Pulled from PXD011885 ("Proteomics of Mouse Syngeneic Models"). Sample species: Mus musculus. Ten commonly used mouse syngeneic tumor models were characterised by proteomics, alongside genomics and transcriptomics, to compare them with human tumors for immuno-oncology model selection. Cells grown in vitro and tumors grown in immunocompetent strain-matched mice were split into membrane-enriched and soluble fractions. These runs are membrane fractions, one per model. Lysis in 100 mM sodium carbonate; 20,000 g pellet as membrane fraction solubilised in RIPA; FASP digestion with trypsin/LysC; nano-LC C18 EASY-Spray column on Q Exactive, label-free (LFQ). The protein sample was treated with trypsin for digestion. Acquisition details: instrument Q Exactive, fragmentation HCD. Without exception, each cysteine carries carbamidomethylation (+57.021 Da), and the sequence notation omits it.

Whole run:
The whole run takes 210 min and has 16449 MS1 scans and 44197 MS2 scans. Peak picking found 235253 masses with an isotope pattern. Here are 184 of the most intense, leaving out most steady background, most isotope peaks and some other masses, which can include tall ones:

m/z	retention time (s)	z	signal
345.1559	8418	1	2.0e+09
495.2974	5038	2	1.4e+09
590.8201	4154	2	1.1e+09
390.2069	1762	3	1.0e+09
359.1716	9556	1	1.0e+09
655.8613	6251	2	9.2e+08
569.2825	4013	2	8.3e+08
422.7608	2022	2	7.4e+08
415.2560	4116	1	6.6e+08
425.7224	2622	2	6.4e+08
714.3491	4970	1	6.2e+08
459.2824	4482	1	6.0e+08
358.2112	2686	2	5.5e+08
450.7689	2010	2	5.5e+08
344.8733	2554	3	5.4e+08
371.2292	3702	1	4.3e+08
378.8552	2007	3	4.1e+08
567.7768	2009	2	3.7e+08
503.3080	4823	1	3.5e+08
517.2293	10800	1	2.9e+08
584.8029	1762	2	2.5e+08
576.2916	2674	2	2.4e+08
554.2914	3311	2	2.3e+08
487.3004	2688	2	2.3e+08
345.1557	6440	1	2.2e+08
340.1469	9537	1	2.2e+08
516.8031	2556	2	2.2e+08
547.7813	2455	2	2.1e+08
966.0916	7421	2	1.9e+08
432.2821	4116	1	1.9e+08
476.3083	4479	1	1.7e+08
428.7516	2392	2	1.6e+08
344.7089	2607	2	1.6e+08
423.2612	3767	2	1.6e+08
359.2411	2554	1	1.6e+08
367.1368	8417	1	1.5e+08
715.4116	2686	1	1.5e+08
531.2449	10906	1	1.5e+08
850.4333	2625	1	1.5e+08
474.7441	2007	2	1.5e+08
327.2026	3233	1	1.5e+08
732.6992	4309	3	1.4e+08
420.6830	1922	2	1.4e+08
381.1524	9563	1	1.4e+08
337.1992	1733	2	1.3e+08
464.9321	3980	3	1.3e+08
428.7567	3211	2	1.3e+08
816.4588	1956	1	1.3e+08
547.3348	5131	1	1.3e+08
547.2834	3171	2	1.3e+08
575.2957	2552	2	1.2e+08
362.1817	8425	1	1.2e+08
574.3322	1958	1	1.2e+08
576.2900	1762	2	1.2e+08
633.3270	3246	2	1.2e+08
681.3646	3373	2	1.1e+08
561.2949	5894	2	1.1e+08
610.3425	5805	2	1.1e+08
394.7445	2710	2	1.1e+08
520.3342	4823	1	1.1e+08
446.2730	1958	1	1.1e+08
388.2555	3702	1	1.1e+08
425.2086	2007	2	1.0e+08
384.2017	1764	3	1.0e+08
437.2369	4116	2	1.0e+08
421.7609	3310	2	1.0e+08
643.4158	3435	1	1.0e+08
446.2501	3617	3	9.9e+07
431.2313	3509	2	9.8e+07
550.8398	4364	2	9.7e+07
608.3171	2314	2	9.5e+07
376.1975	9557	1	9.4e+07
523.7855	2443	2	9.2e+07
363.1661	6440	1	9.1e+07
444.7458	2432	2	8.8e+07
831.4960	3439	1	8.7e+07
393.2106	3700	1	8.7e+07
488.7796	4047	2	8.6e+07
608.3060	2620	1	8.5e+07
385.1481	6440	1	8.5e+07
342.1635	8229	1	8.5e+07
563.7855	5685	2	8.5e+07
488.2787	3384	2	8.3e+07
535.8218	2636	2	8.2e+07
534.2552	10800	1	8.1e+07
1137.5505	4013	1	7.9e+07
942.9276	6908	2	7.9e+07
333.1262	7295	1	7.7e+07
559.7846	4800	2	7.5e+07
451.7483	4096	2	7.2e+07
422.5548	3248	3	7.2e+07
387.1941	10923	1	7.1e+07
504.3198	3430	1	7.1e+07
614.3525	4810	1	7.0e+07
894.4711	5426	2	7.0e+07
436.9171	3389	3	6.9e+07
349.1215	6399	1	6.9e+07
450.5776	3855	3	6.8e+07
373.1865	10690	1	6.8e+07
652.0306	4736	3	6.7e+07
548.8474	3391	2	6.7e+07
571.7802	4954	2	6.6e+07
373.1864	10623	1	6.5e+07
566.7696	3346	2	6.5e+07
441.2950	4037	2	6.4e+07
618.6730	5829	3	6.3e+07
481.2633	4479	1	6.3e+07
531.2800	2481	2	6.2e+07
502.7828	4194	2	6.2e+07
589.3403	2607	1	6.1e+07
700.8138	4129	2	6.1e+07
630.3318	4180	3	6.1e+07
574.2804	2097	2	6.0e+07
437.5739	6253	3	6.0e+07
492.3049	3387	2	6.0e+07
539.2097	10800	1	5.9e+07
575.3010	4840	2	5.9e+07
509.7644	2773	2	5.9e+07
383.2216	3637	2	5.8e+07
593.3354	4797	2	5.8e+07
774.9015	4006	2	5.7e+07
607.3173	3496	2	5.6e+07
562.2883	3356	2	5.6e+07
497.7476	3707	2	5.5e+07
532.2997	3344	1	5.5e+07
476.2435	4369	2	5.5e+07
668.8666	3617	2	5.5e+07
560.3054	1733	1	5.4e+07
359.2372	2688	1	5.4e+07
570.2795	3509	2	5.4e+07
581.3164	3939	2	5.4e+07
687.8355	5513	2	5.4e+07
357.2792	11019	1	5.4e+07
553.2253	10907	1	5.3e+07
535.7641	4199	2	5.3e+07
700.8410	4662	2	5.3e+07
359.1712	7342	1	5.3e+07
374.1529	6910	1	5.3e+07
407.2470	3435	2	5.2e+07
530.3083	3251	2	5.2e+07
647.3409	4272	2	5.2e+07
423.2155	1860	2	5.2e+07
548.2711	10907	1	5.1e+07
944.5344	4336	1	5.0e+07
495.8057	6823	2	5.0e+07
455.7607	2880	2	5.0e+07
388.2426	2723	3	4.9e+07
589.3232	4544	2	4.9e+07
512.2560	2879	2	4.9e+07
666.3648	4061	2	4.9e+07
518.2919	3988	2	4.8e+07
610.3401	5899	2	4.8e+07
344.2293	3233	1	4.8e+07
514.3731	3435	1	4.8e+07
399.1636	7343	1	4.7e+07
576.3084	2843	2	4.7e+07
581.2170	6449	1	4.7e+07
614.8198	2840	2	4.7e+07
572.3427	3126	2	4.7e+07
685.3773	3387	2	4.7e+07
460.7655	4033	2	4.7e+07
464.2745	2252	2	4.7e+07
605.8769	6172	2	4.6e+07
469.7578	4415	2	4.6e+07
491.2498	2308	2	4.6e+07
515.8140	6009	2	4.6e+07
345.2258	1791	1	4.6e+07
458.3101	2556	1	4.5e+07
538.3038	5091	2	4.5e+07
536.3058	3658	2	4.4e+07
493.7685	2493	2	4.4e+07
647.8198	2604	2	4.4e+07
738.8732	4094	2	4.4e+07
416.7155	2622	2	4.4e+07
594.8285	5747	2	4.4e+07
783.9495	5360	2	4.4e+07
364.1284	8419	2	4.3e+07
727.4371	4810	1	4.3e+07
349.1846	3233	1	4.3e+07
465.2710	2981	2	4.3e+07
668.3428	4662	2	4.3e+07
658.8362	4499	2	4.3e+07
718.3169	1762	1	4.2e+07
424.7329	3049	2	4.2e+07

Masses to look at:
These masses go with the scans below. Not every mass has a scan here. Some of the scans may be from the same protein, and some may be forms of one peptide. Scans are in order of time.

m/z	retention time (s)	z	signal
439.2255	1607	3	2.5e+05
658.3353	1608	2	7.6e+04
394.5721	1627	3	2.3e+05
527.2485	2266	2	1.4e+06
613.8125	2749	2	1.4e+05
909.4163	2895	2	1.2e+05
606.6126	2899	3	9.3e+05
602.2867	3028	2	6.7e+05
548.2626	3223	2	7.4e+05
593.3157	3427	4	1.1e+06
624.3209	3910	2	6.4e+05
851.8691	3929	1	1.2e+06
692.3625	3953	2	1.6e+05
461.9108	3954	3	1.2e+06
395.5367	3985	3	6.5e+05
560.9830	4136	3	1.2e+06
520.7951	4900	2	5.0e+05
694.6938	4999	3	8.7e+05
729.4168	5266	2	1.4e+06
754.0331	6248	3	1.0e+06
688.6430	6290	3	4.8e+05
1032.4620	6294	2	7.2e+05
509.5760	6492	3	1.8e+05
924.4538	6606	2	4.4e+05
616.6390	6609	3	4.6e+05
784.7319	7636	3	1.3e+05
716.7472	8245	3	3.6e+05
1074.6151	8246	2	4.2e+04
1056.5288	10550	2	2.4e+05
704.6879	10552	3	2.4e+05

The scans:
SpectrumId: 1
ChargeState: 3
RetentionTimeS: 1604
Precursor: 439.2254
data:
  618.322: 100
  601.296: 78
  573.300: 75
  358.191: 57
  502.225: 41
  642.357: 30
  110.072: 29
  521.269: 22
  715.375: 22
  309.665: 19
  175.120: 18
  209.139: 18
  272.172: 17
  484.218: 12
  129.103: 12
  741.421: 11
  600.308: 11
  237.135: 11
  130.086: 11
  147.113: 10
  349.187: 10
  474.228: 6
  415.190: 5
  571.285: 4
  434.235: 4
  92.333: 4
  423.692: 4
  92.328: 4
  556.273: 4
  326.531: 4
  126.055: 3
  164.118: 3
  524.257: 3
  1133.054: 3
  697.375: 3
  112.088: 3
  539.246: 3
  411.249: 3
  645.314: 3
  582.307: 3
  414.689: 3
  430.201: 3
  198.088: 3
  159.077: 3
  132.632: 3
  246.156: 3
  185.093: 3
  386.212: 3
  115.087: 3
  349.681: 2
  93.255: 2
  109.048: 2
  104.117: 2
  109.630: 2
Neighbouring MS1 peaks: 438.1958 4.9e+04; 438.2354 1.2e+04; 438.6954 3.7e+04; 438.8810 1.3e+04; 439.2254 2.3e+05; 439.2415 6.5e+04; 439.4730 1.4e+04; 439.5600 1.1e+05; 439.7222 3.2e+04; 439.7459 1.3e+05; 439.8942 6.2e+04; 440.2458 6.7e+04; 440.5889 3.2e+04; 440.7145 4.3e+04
Match: REESVPPSSTAR (0.99)
Protein: GTP-binding protein 4 (Gtpbp4, Q99ME9)
Explained peaks:
618.32: y6
601.30: b5
573.30: a5
358.19: y7^2+
502.23: b4
521.27: y5
715.38: y7
309.67: y6^2+
175.12: y1
484.22: b4-18
600.31: y6-18
349.19: y7-18^2+
474.23: a4
415.19: b3
571.29: b11^2+
434.24: y4
112.09: imm. R-17
246.16: y2
185.09: int. PS
349.68: b6^2+

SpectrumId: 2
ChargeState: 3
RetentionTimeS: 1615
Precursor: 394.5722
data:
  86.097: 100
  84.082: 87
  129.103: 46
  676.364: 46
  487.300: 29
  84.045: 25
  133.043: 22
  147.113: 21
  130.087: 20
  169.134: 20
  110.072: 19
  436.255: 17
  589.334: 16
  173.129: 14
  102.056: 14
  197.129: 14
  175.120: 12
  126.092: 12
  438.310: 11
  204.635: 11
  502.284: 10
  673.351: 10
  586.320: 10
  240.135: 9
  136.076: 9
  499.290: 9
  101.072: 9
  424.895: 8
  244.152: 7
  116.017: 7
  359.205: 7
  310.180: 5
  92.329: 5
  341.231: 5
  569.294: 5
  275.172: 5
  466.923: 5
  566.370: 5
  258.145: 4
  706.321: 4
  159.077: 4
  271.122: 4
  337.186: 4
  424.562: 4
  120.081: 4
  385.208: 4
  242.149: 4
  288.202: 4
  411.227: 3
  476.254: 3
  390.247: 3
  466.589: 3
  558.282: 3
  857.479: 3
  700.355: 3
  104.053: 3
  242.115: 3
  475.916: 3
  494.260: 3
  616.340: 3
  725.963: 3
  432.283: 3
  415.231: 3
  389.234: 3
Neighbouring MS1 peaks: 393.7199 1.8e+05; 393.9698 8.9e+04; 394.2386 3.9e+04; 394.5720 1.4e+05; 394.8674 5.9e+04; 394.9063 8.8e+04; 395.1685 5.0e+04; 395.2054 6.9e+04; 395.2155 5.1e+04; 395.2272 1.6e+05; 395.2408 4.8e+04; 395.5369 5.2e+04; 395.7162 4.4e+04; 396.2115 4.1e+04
Match: KPVLQEPSRK (0.99)
Protein: RNA-binding protein 34 (Rbm34, Q8C5L7)
Explained peaks:
86.10: imm. L/I
84.08: imm. K-17
129.10: y1-18
487.30: y4
84.05: imm. E-18
147.11: y1
130.09: y1-17
102.06: imm. E
438.31: b4
101.07: imm. Q
244.15: y4^2+
275.17: b5-17^2+
566.37: b5
390.25: y3
857.48: y7
616.34: y5

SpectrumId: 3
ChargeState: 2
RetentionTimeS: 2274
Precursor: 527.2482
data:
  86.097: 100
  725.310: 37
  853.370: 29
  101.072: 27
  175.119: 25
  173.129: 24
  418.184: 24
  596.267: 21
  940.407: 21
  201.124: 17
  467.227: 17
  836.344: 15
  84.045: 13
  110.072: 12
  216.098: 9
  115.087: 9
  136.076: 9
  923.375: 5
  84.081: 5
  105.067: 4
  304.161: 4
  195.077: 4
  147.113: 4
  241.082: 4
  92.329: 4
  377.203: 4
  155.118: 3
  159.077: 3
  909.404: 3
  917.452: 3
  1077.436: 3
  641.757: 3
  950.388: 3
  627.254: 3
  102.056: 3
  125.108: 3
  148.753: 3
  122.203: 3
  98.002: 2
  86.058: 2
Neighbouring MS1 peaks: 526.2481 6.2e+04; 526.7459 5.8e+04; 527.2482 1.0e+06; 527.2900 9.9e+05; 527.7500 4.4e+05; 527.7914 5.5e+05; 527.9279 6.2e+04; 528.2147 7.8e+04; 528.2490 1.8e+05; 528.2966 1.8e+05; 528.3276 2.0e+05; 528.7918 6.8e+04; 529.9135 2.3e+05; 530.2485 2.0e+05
Match: LSQEEYER (0.99)
Protein: Transport and Golgi organization protein 1 homolog (Mia3, Q8BI84)
Explained peaks:
86.10: imm. L/I
725.31: y5
853.37: y6
101.07: imm. Q
175.12: y1
173.13: a2
418.18: y6-18^2+
596.27: y4
940.41: y7
201.12: b2
467.23: y3
836.34: y6-17
84.05: imm. E-18
216.10: int. SQ
136.08: imm. Y
923.38: y7-17
304.16: y2
102.06: imm. E

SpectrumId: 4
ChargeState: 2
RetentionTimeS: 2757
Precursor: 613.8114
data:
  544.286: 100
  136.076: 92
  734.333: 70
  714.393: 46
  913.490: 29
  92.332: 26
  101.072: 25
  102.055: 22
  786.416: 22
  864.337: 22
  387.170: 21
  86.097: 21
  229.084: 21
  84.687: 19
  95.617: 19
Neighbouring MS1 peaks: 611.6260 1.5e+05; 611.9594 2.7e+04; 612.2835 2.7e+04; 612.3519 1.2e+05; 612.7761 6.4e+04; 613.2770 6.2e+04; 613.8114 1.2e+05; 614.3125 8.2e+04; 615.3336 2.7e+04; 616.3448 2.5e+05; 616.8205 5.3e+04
Match: SPEQAGLPGAGSR (0.90)
Protein: N-acetylglucosaminyl-phosphatidylinositol de-N-acetylase (Pigl, Q5SX19)
Explained peaks:
544.29: y6
714.39: y8
913.49: y10
101.07: imm. Q
102.06: imm. E
86.10: imm. L/I

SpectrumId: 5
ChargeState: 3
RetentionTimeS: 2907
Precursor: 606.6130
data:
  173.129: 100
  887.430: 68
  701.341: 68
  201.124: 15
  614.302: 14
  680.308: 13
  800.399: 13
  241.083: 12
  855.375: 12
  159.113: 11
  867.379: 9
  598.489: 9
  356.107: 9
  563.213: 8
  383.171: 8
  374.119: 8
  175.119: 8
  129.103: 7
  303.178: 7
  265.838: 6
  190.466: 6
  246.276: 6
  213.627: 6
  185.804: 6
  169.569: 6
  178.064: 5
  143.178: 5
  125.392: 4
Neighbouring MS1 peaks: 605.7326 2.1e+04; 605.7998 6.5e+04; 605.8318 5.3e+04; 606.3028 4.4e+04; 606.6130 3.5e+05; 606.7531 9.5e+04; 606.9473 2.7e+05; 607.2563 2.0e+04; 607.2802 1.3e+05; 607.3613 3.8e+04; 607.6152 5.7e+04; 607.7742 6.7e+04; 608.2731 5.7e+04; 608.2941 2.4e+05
Match: SIEEEEDVSVSSSHQR (0.99)
Protein: Transport and Golgi organization protein 1 homolog (Mia3, Q8BI84)
Explained peaks:
173.13: a2
887.43: y8
701.34: y6
201.12: b2
614.30: y5
680.31: y12^2+
800.40: y7
356.11: int. EED-18
374.12: int. EED
175.12: y1
303.18: y2

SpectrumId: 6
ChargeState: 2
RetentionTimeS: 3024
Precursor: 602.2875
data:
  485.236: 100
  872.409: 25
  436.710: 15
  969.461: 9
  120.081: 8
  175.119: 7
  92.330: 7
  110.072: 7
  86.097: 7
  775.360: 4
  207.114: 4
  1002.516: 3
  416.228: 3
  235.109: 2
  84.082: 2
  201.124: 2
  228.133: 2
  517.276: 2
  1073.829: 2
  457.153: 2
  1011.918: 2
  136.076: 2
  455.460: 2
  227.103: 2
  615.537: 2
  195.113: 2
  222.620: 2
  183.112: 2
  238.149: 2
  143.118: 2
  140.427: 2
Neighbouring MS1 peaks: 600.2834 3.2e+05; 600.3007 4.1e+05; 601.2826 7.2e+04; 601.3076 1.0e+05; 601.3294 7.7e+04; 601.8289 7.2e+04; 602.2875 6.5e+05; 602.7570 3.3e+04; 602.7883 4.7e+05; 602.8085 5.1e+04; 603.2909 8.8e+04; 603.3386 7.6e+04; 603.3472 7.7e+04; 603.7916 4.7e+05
Match: FSPPEETGPSR (0.99)
Protein: Transport and Golgi organization protein 1 homolog (Mia3, Q8BI84)
Explained peaks:
485.24: y9^2+
872.41: y8
436.71: y8^2+
969.46: y9
120.08: imm. F
175.12: y1
775.36: y7
207.11: a2
416.23: y4
235.11: b2
517.28: y5
227.10: int. PE
195.11: int. PP

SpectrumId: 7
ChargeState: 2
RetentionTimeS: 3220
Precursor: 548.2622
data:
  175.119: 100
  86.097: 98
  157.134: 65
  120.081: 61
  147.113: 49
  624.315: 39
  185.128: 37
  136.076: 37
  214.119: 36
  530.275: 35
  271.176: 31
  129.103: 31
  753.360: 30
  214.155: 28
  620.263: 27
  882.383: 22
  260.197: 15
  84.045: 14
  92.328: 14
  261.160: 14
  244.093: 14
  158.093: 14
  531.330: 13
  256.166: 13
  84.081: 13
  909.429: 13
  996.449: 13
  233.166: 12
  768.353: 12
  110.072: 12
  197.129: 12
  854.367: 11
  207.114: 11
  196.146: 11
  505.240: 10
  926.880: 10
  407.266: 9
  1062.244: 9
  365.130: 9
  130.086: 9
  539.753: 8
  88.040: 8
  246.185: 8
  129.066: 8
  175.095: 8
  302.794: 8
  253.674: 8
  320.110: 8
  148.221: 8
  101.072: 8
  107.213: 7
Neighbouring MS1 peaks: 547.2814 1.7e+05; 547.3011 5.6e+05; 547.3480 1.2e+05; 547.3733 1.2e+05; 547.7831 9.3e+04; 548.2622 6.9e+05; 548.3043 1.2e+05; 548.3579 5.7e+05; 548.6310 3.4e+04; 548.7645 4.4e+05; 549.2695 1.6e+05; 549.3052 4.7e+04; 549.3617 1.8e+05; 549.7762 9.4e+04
Match: VNEEGCFIK (0.99)
Protein: Tetraspanin-6 (Tspan6, O70401)
Explained peaks:
86.10: imm. L/I
120.08: imm. F
147.11: y1
624.32: y5
214.12: b2
129.10: y1-18
753.36: y6
260.20: y2
84.05: imm. E-18
84.08: imm. K-17
996.45: y8
407.27: y3
365.13: int. GCF
130.09: y1-17
539.75: parent-17^2+

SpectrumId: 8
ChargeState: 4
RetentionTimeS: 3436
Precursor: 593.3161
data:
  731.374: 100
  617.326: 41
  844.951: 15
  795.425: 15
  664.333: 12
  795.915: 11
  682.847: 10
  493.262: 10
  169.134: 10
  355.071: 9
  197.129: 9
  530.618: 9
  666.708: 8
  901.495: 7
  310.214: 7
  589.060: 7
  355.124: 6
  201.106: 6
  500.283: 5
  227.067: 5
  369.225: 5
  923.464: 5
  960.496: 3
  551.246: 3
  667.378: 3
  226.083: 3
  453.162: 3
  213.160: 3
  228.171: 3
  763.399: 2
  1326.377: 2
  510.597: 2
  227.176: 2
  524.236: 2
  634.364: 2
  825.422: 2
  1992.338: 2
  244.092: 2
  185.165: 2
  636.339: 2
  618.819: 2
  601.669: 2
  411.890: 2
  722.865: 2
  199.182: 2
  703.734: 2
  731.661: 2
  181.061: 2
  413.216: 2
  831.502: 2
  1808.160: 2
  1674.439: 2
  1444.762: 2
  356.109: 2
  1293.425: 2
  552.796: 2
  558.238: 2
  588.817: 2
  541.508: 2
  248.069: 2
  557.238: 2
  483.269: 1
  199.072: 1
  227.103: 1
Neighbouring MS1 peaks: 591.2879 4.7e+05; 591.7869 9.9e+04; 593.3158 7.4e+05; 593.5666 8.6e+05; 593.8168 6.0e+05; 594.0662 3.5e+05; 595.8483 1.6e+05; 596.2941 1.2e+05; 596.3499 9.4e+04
Match: QDEPVIVKPMPGRPNTQNPPR (0.99)
Protein: Transport and Golgi organization protein 1 homolog (Mia3, Q8BI84)
Explained peaks:
731.37: y13^2+
617.33: y11^2+
844.95: y15^2+
795.43: y14^2+
664.33: b6-18
682.85: y12^2+
169.13: int. PV-28
197.13: int. PV
530.62: y14^3+
666.71: y18^3+
901.50: y16^2+
310.21: int. PVI
589.06: parent-17^4+
355.12: b3-18
500.28: y18^4+
227.07: b2-17
369.23: y3
923.46: y8
551.25: b5-18
226.08: b2-18
453.16: b4-17
213.16: int. VI
228.17: int. VK
763.40: b7-18
634.36: y17^3+
244.09: b2
185.17: int. VI-28
411.89: y11^3+
722.87: y13-17^2+
356.11: b3-17
588.82: parent-18^4+
483.27: y4
227.10: int. EP

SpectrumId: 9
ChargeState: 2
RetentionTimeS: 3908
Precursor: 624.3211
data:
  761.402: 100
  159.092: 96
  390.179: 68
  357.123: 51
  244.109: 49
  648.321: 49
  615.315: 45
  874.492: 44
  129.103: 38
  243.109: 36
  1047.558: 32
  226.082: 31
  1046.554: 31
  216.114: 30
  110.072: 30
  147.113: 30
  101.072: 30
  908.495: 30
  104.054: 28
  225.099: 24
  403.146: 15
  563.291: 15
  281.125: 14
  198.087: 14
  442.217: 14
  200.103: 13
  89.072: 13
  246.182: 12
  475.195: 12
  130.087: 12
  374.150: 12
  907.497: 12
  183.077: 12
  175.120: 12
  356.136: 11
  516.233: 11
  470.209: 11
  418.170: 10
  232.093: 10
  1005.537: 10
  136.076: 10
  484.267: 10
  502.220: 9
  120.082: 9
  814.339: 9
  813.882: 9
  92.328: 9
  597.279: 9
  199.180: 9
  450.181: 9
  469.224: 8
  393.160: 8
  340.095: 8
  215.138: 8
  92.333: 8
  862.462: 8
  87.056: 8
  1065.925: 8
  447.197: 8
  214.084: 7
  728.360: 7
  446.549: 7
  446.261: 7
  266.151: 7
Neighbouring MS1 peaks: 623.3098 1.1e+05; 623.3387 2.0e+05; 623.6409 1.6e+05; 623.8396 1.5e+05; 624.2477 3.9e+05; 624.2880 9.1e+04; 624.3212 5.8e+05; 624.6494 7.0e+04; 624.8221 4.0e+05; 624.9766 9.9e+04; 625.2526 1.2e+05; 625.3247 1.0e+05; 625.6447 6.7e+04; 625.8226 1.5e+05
Match: QNMILSDEAVK (0.99)
Protein: Transport and Golgi organization protein 1 homolog (Mia3, Q8BI84)
Explained peaks:
761.40: y7
357.12: b3-17
648.32: y6
615.32: parent-18^2+
874.49: y8
129.10: y1-18
243.11: b2
226.08: b2-17
147.11: y1
101.07: a1
104.05: imm. M
225.10: b2-18
403.15: int. SDEA
246.18: y2
130.09: y1-17
374.15: b3
356.14: b3-18
470.21: b4-17
1005.54: y9
469.22: b4-18
87.06: imm. N
446.26: y4

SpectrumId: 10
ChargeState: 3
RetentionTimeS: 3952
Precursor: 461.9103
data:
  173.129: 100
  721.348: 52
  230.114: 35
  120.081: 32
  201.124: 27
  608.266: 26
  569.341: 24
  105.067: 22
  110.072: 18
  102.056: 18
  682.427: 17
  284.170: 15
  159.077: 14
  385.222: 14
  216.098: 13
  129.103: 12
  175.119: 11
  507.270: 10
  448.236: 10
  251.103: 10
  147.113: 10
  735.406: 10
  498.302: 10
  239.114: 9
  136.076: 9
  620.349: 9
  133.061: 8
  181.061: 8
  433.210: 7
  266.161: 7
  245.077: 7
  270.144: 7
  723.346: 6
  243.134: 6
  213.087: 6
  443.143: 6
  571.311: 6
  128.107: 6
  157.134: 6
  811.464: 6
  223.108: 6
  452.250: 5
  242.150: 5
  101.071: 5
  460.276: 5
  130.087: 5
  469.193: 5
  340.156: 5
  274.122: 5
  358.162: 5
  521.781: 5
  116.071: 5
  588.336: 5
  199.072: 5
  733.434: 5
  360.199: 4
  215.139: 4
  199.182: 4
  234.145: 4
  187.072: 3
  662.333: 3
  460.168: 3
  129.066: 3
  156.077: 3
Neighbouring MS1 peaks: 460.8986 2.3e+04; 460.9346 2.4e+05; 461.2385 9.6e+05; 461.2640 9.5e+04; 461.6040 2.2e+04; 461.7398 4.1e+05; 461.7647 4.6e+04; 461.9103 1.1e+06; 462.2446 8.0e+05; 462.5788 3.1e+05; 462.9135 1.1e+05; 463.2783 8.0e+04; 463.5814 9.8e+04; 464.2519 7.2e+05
Match: SQEDLEIALTHK (0.99)
Protein: Transport and Golgi organization protein 1 homolog (Mia3, Q8BI84)
Explained peaks:
569.34: y5
110.07: imm. H
102.06: imm. E
682.43: y6
284.17: y2
385.22: y3
216.10: b2
129.10: y1-18
147.11: y1
498.30: y4
266.16: y2-18
443.14: b4-17
811.46: y7
101.07: imm. Q
130.09: y1-17
199.07: b2-17
460.17: b4

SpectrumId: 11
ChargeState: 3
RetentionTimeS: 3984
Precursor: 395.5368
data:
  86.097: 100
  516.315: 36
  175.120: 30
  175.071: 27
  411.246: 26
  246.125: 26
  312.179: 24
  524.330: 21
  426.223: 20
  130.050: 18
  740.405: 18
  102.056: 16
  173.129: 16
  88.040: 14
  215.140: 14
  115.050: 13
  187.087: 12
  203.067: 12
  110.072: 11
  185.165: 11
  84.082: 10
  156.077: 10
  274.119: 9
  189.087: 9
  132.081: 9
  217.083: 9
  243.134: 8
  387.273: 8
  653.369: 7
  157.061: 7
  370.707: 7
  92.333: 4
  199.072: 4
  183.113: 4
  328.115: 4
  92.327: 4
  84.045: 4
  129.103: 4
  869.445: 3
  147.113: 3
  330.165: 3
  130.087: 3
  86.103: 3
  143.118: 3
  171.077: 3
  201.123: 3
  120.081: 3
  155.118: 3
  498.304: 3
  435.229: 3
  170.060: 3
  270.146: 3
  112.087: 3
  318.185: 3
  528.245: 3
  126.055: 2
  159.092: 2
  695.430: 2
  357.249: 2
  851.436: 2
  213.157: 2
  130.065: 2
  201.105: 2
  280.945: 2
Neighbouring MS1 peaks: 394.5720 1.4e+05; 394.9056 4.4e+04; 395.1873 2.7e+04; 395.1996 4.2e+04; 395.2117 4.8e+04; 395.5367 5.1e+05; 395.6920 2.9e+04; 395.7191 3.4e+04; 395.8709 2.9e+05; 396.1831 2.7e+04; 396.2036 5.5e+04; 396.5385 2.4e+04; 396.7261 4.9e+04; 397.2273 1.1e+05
Match: DSLESELVHR (0.99)
Protein: Transport and Golgi organization protein 1 homolog (Mia3, Q8BI84)
Explained peaks:
86.10: imm. L/I
175.12: y1
175.07: a2
411.25: y3
312.18: y2
524.33: y4
426.22: y7-18^2+
740.41: y6
102.06: imm. E
173.13: int. SL-28
88.04: a1
215.14: int. LE-28
203.07: b2
110.07: imm. H
189.09: int. ES-28
217.08: int. ES
243.13: int. LE
653.37: y5
370.71: y6^2+
199.07: int. ES-18
183.11: int. SL-18
84.05: imm. E-18
869.45: y7
330.17: int. SLE
201.12: int. SL
435.23: y7^2+
112.09: imm. R-17
318.19: y5-18^2+
851.44: y7-18

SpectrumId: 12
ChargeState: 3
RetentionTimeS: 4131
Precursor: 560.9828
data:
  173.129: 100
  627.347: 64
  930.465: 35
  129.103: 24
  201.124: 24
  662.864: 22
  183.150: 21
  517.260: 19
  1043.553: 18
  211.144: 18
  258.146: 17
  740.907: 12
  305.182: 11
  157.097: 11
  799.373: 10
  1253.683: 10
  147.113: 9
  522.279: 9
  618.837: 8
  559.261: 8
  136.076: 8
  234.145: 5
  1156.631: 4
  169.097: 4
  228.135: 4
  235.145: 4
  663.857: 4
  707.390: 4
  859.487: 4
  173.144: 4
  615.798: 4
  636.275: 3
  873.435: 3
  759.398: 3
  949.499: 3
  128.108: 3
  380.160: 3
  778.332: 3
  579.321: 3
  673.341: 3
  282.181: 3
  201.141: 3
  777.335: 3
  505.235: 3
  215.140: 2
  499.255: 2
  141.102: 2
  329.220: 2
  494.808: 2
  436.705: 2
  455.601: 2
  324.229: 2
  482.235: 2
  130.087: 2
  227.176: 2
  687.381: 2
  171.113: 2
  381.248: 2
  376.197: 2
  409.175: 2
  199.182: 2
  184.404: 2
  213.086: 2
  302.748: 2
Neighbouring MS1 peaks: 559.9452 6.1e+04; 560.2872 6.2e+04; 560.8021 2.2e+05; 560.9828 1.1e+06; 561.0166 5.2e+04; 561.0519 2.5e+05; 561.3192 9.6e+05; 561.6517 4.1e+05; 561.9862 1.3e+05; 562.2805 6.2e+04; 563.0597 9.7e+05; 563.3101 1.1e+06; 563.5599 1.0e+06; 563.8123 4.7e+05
Match: SLGVAPLLGNNKPDASK (0.99)
Protein: Transport and Golgi organization protein 1 homolog (Mia3, Q8BI84)
Explained peaks:
173.13: a2
627.35: y12^2+
930.47: y9
129.10: y1-18
201.12: b2
662.86: y13^2+
183.15: int. PL-28
517.26: y5
1043.55: y10
211.14: int. PL
258.15: b3
740.91: y15^2+
305.18: y3
157.10: int. GV
1253.68: y12
147.11: y1
522.28: y10^2+
618.84: y12-17^2+
234.15: y2
1156.63: y11
169.10: int. AP
228.14: int. GVA
873.44: y8
759.40: y7
282.18: int. APL
499.26: y5-18
141.10: int. AP-28
324.23: int. PLL
130.09: y1-17
227.18: int. LL
171.11: int. LG
381.25: int. VAPL
199.18: int. LL-28
213.09: int. PD

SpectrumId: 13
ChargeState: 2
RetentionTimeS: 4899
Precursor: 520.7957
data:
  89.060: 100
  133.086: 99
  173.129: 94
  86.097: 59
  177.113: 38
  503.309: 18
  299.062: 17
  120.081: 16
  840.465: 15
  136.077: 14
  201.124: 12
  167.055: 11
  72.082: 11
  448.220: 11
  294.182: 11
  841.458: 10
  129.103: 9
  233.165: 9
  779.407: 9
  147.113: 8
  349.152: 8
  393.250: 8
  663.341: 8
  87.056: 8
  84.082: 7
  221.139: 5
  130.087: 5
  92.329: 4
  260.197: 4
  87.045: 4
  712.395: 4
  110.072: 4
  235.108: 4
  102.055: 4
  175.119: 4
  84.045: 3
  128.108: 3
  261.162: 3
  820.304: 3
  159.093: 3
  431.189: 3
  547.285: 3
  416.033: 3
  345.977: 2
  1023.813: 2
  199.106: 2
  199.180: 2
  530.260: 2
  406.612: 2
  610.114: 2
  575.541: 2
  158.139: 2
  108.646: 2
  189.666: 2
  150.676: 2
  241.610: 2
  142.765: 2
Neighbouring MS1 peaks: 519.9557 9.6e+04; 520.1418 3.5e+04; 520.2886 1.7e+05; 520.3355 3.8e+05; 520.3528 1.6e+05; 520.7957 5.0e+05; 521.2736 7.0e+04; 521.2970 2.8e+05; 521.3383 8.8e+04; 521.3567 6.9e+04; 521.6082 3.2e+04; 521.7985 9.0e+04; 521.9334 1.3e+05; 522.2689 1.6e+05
Match: SINAYVVFK (0.45)
Protein: RNA-binding protein 34 (Rbm34, Q8C5L7), if the peptide is right
Explained peaks:
173.13: a2
86.10: imm. L/I
120.08: imm. F
840.47: y7
136.08: imm. Y
201.12: b2
72.08: imm. V
448.22: int. NAYV
294.18: y2
129.10: y1-18
147.11: y1
349.15: int. NAY
393.25: y3
87.06: imm. N
84.08: imm. K-17
130.09: y1-17

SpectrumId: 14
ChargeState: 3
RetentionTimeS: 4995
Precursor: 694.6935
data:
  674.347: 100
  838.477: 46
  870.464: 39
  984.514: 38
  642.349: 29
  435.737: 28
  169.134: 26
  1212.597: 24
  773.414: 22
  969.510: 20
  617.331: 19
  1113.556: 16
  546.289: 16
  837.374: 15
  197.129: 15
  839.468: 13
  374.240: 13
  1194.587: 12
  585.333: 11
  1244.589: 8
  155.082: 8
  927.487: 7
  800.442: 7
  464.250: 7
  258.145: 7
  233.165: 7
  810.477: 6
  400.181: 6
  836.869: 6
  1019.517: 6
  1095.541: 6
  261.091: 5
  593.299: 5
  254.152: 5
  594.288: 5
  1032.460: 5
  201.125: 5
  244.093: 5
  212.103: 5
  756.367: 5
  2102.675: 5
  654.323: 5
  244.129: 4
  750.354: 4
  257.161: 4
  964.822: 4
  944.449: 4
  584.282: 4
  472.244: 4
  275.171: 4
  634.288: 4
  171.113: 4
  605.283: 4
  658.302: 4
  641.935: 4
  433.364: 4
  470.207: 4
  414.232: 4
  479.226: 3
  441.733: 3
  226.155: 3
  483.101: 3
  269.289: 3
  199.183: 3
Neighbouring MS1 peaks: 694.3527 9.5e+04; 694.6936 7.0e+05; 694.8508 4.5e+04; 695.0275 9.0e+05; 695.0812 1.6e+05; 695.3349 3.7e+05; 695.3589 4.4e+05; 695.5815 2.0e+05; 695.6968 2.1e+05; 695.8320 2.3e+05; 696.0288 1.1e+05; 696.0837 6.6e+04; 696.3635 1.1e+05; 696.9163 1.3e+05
Match: KDIDLGPVMEGGPVGAGDVQK (0.99)
Protein: Transport and Golgi organization protein 1 homolog (Mia3, Q8BI84)
Explained peaks:
674.35: y7
838.48: b8
870.46: y9
984.51: y11
642.35: b6
435.74: y9^2+
169.13: int. PV-28
1212.60: b12
773.41: y8
969.51: b9
617.33: y6
1113.56: y12
546.29: y5
197.13: int. PV
374.24: y3
1194.59: b12-18
585.33: b5
1244.59: y13
155.08: int. GP
927.49: y10
464.25: y10^2+
258.15: y2-17
810.48: a8
400.18: int. GDVQ
1095.54: y12-18
261.09: int. ME
254.15: int. GPV
244.09: int. EGG
212.10: int. GGP
244.13: b2
257.16: y2-18
472.24: b4
275.17: y2
171.11: int. LG

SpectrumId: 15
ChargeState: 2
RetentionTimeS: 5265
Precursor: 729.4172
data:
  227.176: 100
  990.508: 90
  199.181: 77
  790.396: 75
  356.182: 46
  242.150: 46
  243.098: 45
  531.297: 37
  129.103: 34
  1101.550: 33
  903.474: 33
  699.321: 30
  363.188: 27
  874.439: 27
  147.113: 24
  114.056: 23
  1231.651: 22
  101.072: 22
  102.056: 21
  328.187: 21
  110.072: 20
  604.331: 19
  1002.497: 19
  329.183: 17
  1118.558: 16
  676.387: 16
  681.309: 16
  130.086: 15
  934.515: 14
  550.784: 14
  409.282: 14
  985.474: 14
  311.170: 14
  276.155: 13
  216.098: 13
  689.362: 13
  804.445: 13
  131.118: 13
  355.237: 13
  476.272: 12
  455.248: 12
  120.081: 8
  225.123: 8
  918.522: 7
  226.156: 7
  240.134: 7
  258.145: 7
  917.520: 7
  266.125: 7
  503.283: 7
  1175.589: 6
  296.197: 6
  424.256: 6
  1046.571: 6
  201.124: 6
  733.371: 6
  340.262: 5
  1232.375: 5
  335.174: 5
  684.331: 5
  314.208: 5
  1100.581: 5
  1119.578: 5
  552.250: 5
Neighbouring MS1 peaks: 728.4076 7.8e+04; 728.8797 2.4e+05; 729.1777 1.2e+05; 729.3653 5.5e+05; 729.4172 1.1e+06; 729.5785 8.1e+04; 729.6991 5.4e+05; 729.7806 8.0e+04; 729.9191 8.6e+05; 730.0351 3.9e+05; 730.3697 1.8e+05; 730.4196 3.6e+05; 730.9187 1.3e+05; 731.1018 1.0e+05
Match: LLLQSIGETNIEK (0.99)
Protein: Zinc finger CCHC domain-containing protein 10 (Zcchc10, Q9CX48)
Explained peaks:
227.18: b2
990.51: y9
199.18: a2
790.40: y7
242.15: int. LQ
129.10: y1-18
1101.55: y10-17
903.47: y8
147.11: y1
1231.65: y11
101.07: imm. Q
102.06: imm. E
604.33: y5
329.18: int. LQS
1118.56: y10
130.09: y1-17
550.78: y10-18^2+
311.17: int. LQS-18
276.16: y2
216.10: int. QS
355.24: int. LLQ
258.15: y2-18
503.28: y4
201.12: int. SI
733.37: y6
340.26: b3
Probably co-isolated: HQQASFPSQEELQTVISEK (3+), giving b2 266.13, y3 363.19, y4 476.27, b5 552.25, y6 676.39, b6 699.32, y7 804.45, y9 1046.57

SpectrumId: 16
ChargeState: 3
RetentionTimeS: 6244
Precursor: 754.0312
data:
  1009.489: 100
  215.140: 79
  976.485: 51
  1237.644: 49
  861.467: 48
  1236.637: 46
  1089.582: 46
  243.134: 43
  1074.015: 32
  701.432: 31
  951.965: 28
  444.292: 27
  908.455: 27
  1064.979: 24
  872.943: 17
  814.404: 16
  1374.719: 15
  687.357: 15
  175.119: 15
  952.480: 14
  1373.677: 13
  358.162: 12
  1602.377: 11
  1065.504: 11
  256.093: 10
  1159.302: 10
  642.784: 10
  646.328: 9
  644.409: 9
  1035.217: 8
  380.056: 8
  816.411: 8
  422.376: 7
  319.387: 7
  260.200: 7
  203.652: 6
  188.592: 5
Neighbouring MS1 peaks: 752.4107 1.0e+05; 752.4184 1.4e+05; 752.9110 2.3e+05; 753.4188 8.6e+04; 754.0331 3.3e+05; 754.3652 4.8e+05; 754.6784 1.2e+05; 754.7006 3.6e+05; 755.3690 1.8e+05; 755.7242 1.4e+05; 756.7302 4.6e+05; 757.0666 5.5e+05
Match: IEDSALEEHFLDCGSIVAVR (0.90)
Protein: RNA-binding protein 34 (Rbm34, Q8C5L7)
Explained peaks:
1009.49: y18^2+
215.14: a2
976.49: y9
1237.64: y11 M+1
861.47: y8
1236.64: y11
1089.58: y10
243.13: b2
1074.02: y19^2+
701.43: y7
951.97: y17^2+
444.29: y4
908.46: y16^2+
872.94: y15^2+
687.36: y12^2+
175.12: y1
1373.68: y12
358.16: b3
1065.50: y19-17^2+
644.41: y6
816.41: y14^2+

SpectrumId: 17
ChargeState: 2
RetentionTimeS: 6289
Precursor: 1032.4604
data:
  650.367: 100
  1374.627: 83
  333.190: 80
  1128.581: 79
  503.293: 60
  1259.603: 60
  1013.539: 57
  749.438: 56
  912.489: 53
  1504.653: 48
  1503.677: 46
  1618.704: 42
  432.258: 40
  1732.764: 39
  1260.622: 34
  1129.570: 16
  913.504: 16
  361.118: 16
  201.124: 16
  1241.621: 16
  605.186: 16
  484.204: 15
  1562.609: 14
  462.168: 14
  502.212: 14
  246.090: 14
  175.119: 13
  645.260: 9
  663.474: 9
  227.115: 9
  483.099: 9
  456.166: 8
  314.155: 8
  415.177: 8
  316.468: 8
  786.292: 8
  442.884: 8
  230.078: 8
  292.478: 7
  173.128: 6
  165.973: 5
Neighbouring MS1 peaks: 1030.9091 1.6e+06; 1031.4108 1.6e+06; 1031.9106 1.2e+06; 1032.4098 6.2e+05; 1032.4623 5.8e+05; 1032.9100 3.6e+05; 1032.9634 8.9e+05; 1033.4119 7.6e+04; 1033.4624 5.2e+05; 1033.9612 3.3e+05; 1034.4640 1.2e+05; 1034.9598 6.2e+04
Match: VTMNDEDMDTYVFAVGTR (0.99)
Protein: PAT complex subunit CCDC47 (Ccdc47, Q9D024)
Explained peaks:
650.37: y6
1374.63: y12
333.19: y3
1128.58: y10
503.29: y5
1259.60: y11
1013.54: y9
749.44: y7
912.49: y8
1503.68: y13
1618.70: y14
432.26: y4
1732.76: y15
361.12: int. MND
201.12: b2
1241.62: y11-18
462.17: int. TMND
246.09: int. MN
175.12: y1
314.16: b3-18
230.08: int. ND
173.13: a2

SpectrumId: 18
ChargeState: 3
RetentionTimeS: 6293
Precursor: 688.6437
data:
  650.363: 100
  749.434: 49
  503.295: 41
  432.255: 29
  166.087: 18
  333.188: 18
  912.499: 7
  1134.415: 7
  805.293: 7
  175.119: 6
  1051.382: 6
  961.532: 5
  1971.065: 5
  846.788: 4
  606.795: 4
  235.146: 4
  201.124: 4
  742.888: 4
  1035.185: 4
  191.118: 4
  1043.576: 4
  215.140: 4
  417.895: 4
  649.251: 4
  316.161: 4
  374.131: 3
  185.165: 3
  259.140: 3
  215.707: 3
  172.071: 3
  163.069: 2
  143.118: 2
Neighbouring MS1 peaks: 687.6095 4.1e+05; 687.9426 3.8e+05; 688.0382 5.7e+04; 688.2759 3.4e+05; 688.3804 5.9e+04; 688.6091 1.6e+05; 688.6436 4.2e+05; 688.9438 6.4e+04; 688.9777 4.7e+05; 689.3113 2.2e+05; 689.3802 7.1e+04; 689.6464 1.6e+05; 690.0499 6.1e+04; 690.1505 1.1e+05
The same neutral mass as scan 17, in a different charge state and at about the same time. The peaks in common include that scan's b2, y1, y3, y4, y5, y6, y7 and y8.
Match: VTMNDEDMDTYVFAVGTR (0.99)
Protein: PAT complex subunit CCDC47 (Ccdc47, Q9D024)
Explained peaks:
650.36: y6
749.43: y7
503.30: y5
432.26: y4
333.19: y3
912.50: y8
1134.42: b10-18
805.29: b7
175.12: y1
1051.38: b9
201.12: b2
316.16: y3-17
259.14: y2-17

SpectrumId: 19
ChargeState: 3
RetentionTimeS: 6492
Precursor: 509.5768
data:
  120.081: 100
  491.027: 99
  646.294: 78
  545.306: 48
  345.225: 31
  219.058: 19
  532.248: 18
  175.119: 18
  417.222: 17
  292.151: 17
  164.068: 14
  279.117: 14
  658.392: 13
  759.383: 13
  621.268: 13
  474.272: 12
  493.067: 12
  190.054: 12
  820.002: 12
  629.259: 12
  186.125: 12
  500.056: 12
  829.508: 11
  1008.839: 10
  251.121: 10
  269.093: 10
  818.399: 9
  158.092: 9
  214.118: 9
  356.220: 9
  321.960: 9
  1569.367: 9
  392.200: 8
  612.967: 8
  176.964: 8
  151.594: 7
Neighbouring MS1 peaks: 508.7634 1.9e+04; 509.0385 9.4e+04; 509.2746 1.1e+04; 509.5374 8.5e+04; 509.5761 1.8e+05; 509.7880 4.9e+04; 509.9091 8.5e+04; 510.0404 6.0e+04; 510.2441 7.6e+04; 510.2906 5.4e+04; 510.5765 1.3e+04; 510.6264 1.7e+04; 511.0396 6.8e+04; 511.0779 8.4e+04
Match: MFLNDFLNDQNR (0.99)
Protein: Hydroxymethylglutaryl-CoA synthase, cytoplasmic (Hmgcs1, Q8JZK9)
Explained peaks:
120.08: imm. F
646.29: y5
532.25: y4
175.12: y1
417.22: y3
279.12: b2
759.38: y6
621.27: b5
629.26: y5-17
251.12: a2
158.09: y1-17
392.20: b3

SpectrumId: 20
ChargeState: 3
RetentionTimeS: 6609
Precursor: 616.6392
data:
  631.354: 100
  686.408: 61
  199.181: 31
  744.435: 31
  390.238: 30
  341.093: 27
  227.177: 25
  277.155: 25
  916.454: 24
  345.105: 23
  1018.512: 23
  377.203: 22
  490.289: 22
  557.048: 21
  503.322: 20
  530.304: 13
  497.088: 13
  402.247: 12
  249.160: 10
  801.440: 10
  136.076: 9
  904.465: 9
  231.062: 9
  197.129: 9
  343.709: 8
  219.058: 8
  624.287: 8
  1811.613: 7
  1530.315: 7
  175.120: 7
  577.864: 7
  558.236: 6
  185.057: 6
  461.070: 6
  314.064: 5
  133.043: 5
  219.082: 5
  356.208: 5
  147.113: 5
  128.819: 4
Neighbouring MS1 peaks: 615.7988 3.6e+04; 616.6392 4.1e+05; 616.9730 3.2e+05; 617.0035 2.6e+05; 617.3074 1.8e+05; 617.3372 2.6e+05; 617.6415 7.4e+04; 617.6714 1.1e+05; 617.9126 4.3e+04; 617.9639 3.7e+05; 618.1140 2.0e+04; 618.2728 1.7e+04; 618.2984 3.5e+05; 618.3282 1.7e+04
Match: DDNISALTNCITQLNR (0.99)
Protein: Transport and Golgi organization protein 1 homolog (Mia3, Q8BI84)
Explained peaks:
631.35: y5
744.44: y6
345.11: b3
1018.51: y8
530.30: y4
402.25: y3
904.47: y7
231.06: b2
175.12: y1
133.04: imm. C(cam)
Probably co-isolated: LLYLLESTDDPVITEK (3+), giving y1 147.11, b2 227.18, y3 377.20, b3 390.24, y4 490.29, b4 503.32, y6 686.41, y7 801.44

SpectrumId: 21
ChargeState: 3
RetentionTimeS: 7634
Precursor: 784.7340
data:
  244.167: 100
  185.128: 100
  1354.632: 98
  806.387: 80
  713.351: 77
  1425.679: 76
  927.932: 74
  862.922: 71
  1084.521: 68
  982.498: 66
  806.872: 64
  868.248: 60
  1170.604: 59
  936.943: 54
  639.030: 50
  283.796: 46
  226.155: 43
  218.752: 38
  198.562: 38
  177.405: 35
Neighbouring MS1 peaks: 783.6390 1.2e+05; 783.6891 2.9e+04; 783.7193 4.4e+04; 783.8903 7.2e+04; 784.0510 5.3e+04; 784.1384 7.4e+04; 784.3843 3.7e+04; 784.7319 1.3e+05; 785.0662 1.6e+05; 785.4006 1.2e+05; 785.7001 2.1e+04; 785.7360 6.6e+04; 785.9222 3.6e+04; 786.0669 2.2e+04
Match: LAGGSLELWAGSVEHSFGYFPK (0.90)
Protein: Transport and Golgi organization protein 1 homolog (Mia3, Q8BI84)
Explained peaks:
244.17: y2
185.13: b2
1354.63: y12
806.39: y14^2+
713.35: y13^2+
1425.68: y13
862.92: y15^2+
1084.52: y20^2+
226.16: y2-18

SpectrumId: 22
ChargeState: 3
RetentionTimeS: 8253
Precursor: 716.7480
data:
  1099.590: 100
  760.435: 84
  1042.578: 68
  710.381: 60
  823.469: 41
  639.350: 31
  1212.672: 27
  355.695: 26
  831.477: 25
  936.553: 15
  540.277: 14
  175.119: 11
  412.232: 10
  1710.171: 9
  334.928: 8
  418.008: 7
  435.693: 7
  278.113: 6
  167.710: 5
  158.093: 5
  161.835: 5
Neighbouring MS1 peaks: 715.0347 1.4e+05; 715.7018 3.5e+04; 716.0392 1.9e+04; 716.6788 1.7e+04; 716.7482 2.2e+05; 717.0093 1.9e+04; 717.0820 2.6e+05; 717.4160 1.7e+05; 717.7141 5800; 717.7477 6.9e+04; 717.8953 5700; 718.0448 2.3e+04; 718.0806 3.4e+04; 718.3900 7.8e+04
Match: PTGGVGAVALLIGPNAPLIFDR (0.90)
Protein: Hydroxymethylglutaryl-CoA synthase, cytoplasmic (Hmgcs1, Q8JZK9)
Explained peaks:
1099.59: y10
760.44: y6
1042.58: y9
710.38: b9
823.47: b10
639.35: b8
1212.67: y11
831.48: y7
936.55: b11
540.28: b7
175.12: y1
158.09: y1-17

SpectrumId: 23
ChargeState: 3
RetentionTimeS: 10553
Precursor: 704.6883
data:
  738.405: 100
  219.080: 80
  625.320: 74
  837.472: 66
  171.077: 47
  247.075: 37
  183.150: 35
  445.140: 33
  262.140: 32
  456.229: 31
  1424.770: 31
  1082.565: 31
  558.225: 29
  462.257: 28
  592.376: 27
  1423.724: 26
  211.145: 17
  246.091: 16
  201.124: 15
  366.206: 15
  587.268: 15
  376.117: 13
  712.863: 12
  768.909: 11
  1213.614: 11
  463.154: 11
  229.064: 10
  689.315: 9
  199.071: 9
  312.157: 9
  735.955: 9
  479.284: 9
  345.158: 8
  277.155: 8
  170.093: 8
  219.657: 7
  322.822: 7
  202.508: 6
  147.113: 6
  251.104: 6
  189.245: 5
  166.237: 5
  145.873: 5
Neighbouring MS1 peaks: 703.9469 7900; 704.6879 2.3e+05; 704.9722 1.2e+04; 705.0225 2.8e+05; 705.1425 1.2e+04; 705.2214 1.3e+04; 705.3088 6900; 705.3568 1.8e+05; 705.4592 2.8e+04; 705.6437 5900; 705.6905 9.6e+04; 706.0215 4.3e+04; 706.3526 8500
Match: DMESLLPLMNMVIYSIDK (0.99)
Protein: PAT complex subunit CCDC47 (Ccdc47, Q9D024)
Explained peaks:
738.41: y6
219.08: a2
625.32: y5
837.47: y7
247.08: b2
183.15: int. LP-28
445.14: b4-18
262.14: y2
456.23: int. PLMN
1082.57: y9
558.23: b5-18
462.26: y4
1423.72: y12
211.15: int. LP
246.09: int. MN
201.12: int. SL
587.27: int. PLMNM
376.12: b3
768.91: y13^2+
463.15: b4
229.06: b2-18
689.32: b6
345.16: int. NMV
277.16: int. IY
147.11: y1
251.10: int. YS

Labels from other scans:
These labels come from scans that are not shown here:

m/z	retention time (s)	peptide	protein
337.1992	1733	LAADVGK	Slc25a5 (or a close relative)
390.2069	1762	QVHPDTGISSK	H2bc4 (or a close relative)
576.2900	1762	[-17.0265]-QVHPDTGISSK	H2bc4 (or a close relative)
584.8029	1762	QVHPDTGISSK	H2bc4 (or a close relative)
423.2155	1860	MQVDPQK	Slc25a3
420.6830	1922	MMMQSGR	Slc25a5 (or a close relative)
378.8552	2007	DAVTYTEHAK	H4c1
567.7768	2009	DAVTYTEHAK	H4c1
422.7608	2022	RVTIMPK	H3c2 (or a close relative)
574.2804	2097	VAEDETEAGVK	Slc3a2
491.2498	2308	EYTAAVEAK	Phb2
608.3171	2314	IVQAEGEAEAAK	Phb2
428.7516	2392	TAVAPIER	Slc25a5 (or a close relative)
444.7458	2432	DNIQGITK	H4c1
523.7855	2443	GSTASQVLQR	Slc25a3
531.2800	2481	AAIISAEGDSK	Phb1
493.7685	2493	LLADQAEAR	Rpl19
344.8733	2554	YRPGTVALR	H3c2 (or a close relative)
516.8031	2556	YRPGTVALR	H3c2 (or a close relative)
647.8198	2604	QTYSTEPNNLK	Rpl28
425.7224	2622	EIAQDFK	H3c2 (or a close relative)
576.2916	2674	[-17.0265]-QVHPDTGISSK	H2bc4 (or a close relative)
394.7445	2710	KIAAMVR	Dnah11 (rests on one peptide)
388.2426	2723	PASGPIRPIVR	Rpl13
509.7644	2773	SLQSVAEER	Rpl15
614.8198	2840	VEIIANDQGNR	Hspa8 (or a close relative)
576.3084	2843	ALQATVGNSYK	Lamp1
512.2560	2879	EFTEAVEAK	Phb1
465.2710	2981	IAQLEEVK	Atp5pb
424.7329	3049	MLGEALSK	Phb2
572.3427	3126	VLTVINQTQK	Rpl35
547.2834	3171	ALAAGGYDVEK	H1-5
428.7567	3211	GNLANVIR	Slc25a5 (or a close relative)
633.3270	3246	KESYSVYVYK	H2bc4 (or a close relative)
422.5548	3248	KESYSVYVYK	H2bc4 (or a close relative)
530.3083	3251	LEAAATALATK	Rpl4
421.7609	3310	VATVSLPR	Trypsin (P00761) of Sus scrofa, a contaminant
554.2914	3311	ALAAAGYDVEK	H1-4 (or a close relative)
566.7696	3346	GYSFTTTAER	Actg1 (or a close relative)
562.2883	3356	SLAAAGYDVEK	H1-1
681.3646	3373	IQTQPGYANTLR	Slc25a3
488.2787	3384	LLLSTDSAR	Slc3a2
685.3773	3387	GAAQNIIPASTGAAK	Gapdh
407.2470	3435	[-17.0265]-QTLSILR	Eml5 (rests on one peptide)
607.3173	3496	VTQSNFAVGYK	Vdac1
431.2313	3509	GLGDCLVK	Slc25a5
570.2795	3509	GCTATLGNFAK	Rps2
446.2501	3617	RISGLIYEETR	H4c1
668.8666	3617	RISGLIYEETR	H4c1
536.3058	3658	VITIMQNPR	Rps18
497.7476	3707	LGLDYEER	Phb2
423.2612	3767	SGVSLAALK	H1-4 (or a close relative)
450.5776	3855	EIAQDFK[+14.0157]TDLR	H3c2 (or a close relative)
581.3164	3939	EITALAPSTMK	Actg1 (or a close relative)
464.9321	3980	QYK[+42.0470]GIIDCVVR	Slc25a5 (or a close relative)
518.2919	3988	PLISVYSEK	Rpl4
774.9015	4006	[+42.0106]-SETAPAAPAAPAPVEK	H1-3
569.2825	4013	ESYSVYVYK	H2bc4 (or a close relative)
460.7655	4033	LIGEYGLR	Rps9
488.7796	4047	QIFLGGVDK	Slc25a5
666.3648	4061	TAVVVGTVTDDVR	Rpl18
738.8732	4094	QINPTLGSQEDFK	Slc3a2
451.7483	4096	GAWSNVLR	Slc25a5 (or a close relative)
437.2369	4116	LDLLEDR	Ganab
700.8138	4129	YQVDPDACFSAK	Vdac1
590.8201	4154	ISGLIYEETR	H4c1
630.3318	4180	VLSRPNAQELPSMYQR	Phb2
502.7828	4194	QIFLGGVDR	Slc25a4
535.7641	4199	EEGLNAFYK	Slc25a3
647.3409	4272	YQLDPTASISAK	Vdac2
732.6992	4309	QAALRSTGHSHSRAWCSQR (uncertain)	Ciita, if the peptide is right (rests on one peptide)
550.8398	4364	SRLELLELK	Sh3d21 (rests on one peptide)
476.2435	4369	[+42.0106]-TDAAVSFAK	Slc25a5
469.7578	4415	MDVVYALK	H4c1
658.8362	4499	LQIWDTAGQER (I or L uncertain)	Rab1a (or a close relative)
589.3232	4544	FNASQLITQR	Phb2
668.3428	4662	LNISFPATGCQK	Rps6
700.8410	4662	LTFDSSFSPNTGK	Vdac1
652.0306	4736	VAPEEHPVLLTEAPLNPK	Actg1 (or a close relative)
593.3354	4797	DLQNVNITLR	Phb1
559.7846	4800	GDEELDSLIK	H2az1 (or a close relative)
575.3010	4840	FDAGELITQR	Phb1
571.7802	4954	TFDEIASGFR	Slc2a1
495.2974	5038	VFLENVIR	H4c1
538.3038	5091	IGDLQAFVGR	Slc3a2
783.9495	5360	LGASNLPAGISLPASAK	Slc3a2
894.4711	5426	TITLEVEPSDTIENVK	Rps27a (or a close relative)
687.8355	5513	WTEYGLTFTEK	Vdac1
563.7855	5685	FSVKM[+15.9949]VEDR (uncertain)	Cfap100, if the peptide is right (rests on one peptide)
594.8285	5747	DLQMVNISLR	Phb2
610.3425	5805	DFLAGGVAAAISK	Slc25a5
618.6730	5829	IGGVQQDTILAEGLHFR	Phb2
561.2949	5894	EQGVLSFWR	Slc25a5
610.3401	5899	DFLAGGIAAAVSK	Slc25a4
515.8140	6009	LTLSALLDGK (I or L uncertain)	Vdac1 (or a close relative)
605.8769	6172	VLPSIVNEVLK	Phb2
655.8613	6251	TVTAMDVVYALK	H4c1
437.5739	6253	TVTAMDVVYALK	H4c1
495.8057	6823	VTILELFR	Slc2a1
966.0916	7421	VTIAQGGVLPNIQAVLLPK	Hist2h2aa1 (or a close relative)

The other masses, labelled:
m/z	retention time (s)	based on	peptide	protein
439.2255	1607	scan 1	REESVPPSSTAR	Gtpbp4
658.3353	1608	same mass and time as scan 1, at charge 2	REESVPPSSTAR	Gtpbp4
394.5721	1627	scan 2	KPVLQEPSRK	Rbm34
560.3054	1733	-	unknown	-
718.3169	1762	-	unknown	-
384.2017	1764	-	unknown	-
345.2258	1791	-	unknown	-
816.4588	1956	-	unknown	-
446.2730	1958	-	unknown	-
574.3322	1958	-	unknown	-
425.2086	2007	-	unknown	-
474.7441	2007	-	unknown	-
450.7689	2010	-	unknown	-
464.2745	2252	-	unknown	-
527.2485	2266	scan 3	LSQEEYER	Mia3
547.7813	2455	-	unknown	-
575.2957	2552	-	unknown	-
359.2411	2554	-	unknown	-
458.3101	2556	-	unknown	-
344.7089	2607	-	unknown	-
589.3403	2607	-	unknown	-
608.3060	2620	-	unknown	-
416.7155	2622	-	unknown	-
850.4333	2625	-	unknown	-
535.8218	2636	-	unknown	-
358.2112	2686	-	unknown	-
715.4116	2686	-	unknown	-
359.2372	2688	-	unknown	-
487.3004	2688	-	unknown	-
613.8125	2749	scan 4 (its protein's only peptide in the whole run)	SPEQAGLPGAGSR	Pigl (rests on one peptide)
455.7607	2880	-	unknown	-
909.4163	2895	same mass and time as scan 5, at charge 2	SIEEEEDVSVSSSHQR	Mia3
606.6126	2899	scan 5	SIEEEEDVSVSSSHQR	Mia3
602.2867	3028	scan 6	FSPPEETGPSR	Mia3
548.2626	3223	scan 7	VNEEGCFIK	Tspan6
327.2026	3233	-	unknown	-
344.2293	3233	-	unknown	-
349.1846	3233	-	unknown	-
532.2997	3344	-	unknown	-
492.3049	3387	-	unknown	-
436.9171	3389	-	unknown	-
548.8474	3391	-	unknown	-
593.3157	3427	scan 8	QDEPVIVKPMPGRPNTQNPPR	Mia3
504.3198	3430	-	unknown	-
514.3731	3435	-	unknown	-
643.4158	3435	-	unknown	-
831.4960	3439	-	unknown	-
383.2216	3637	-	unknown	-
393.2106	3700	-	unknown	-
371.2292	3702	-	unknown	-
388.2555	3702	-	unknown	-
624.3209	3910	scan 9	QNMILSDEAVK	Mia3
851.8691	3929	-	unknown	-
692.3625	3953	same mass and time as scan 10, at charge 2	SQEDLEIALTHK	Mia3
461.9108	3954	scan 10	SQEDLEIALTHK	Mia3
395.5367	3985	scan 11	DSLESELVHR	Mia3
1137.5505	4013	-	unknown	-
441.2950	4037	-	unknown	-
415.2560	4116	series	probably a PEG-type polymer or detergent, one of a series with steps of C2H4O	-
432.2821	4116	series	probably a PEG-type polymer or detergent, one of a series with steps of C2H4O	-
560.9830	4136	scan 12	SLGVAPLLGNNKPDASK	Mia3
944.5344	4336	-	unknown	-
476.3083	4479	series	probably a PEG-type polymer or detergent, one of a series with steps of C2H4O	-
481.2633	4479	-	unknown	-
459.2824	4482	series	probably a PEG-type polymer or detergent, one of a series with steps of C2H4O	-
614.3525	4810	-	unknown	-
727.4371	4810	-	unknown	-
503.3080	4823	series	probably a PEG-type polymer or detergent, one of a series with steps of C2H4O	-
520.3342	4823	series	probably a PEG-type polymer or detergent, one of a series with steps of C2H4O	-
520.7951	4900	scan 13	SINAYVVFK (only a guess)	Rbm34, if the peptide is right
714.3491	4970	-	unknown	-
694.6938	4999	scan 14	KDIDLGPVMEGGPVGAGDVQK	Mia3
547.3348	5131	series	probably a PEG-type polymer or detergent, one of a series with steps of C2H4O	-
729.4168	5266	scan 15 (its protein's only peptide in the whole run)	LLLQSIGETNIEK	Zcchc10 (rests on one peptide)
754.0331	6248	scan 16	IEDSALEEHFLDCGSIVAVR	Rbm34
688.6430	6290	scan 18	VTMNDEDMDTYVFAVGTR	Ccdc47
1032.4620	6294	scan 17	VTMNDEDMDTYVFAVGTR	Ccdc47
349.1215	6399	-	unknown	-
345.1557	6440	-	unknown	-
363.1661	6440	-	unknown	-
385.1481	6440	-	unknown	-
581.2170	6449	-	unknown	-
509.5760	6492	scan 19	MFLNDFLNDQNR	Hmgcs1
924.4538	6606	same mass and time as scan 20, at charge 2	DDNISALTNCITQLNR	Mia3
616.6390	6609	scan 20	DDNISALTNCITQLNR	Mia3
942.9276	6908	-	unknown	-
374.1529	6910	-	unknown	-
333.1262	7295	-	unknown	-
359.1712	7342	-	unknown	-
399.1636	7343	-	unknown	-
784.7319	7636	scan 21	LAGGSLELWAGSVEHSFGYFPK	Mia3
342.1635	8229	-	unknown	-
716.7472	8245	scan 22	PTGGVGAVALLIGPNAPLIFDR	Hmgcs1
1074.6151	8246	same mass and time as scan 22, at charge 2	PTGGVGAVALLIGPNAPLIFDR	Hmgcs1
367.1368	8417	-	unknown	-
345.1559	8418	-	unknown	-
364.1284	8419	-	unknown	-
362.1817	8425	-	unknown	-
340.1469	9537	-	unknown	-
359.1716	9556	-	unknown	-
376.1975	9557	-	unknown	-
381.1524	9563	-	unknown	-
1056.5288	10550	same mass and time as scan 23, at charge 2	DMESLLPLMNMVIYSIDK	Ccdc47
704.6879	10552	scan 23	DMESLLPLMNMVIYSIDK	Ccdc47
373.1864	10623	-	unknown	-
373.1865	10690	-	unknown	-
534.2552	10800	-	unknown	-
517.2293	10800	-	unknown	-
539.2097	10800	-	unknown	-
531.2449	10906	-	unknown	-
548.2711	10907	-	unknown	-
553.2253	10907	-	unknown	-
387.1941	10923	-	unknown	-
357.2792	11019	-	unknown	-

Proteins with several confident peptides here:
- Scans 2 and 16: 2 peptides of RNA-binding protein 34 (Rbm34, Q8C5L7). These scans cover residues 98-107 and 302-321 of its 442 residues. Scan 13 may belong here too.
- Scans 3, 5, 6, 8, 9, 10, 11, 12, 14, 20 and 21: 11 peptides of Transport and Golgi organization protein 1 homolog (Mia3, Q8BI84). These scans cover residues 78-99, 395-410, 536-545, 559-575, 609-619, 1134-1154, 1281-1291, 1414-1441, 1565-1572 and 1664-1684 of its 1930 residues.
- Scans 17, 18 and 23: 2 peptides of PAT complex subunit CCDC47 (Ccdc47, Q9D024). These scans cover residues 249-266 and 375-392 of its 483 residues.
- Scans 19 and 22: 2 peptides of Hydroxymethylglutaryl-CoA synthase, cytoplasmic (Hmgcs1, Q8JZK9). These scans cover residues 170-191 and 278-289 of its 520 residues.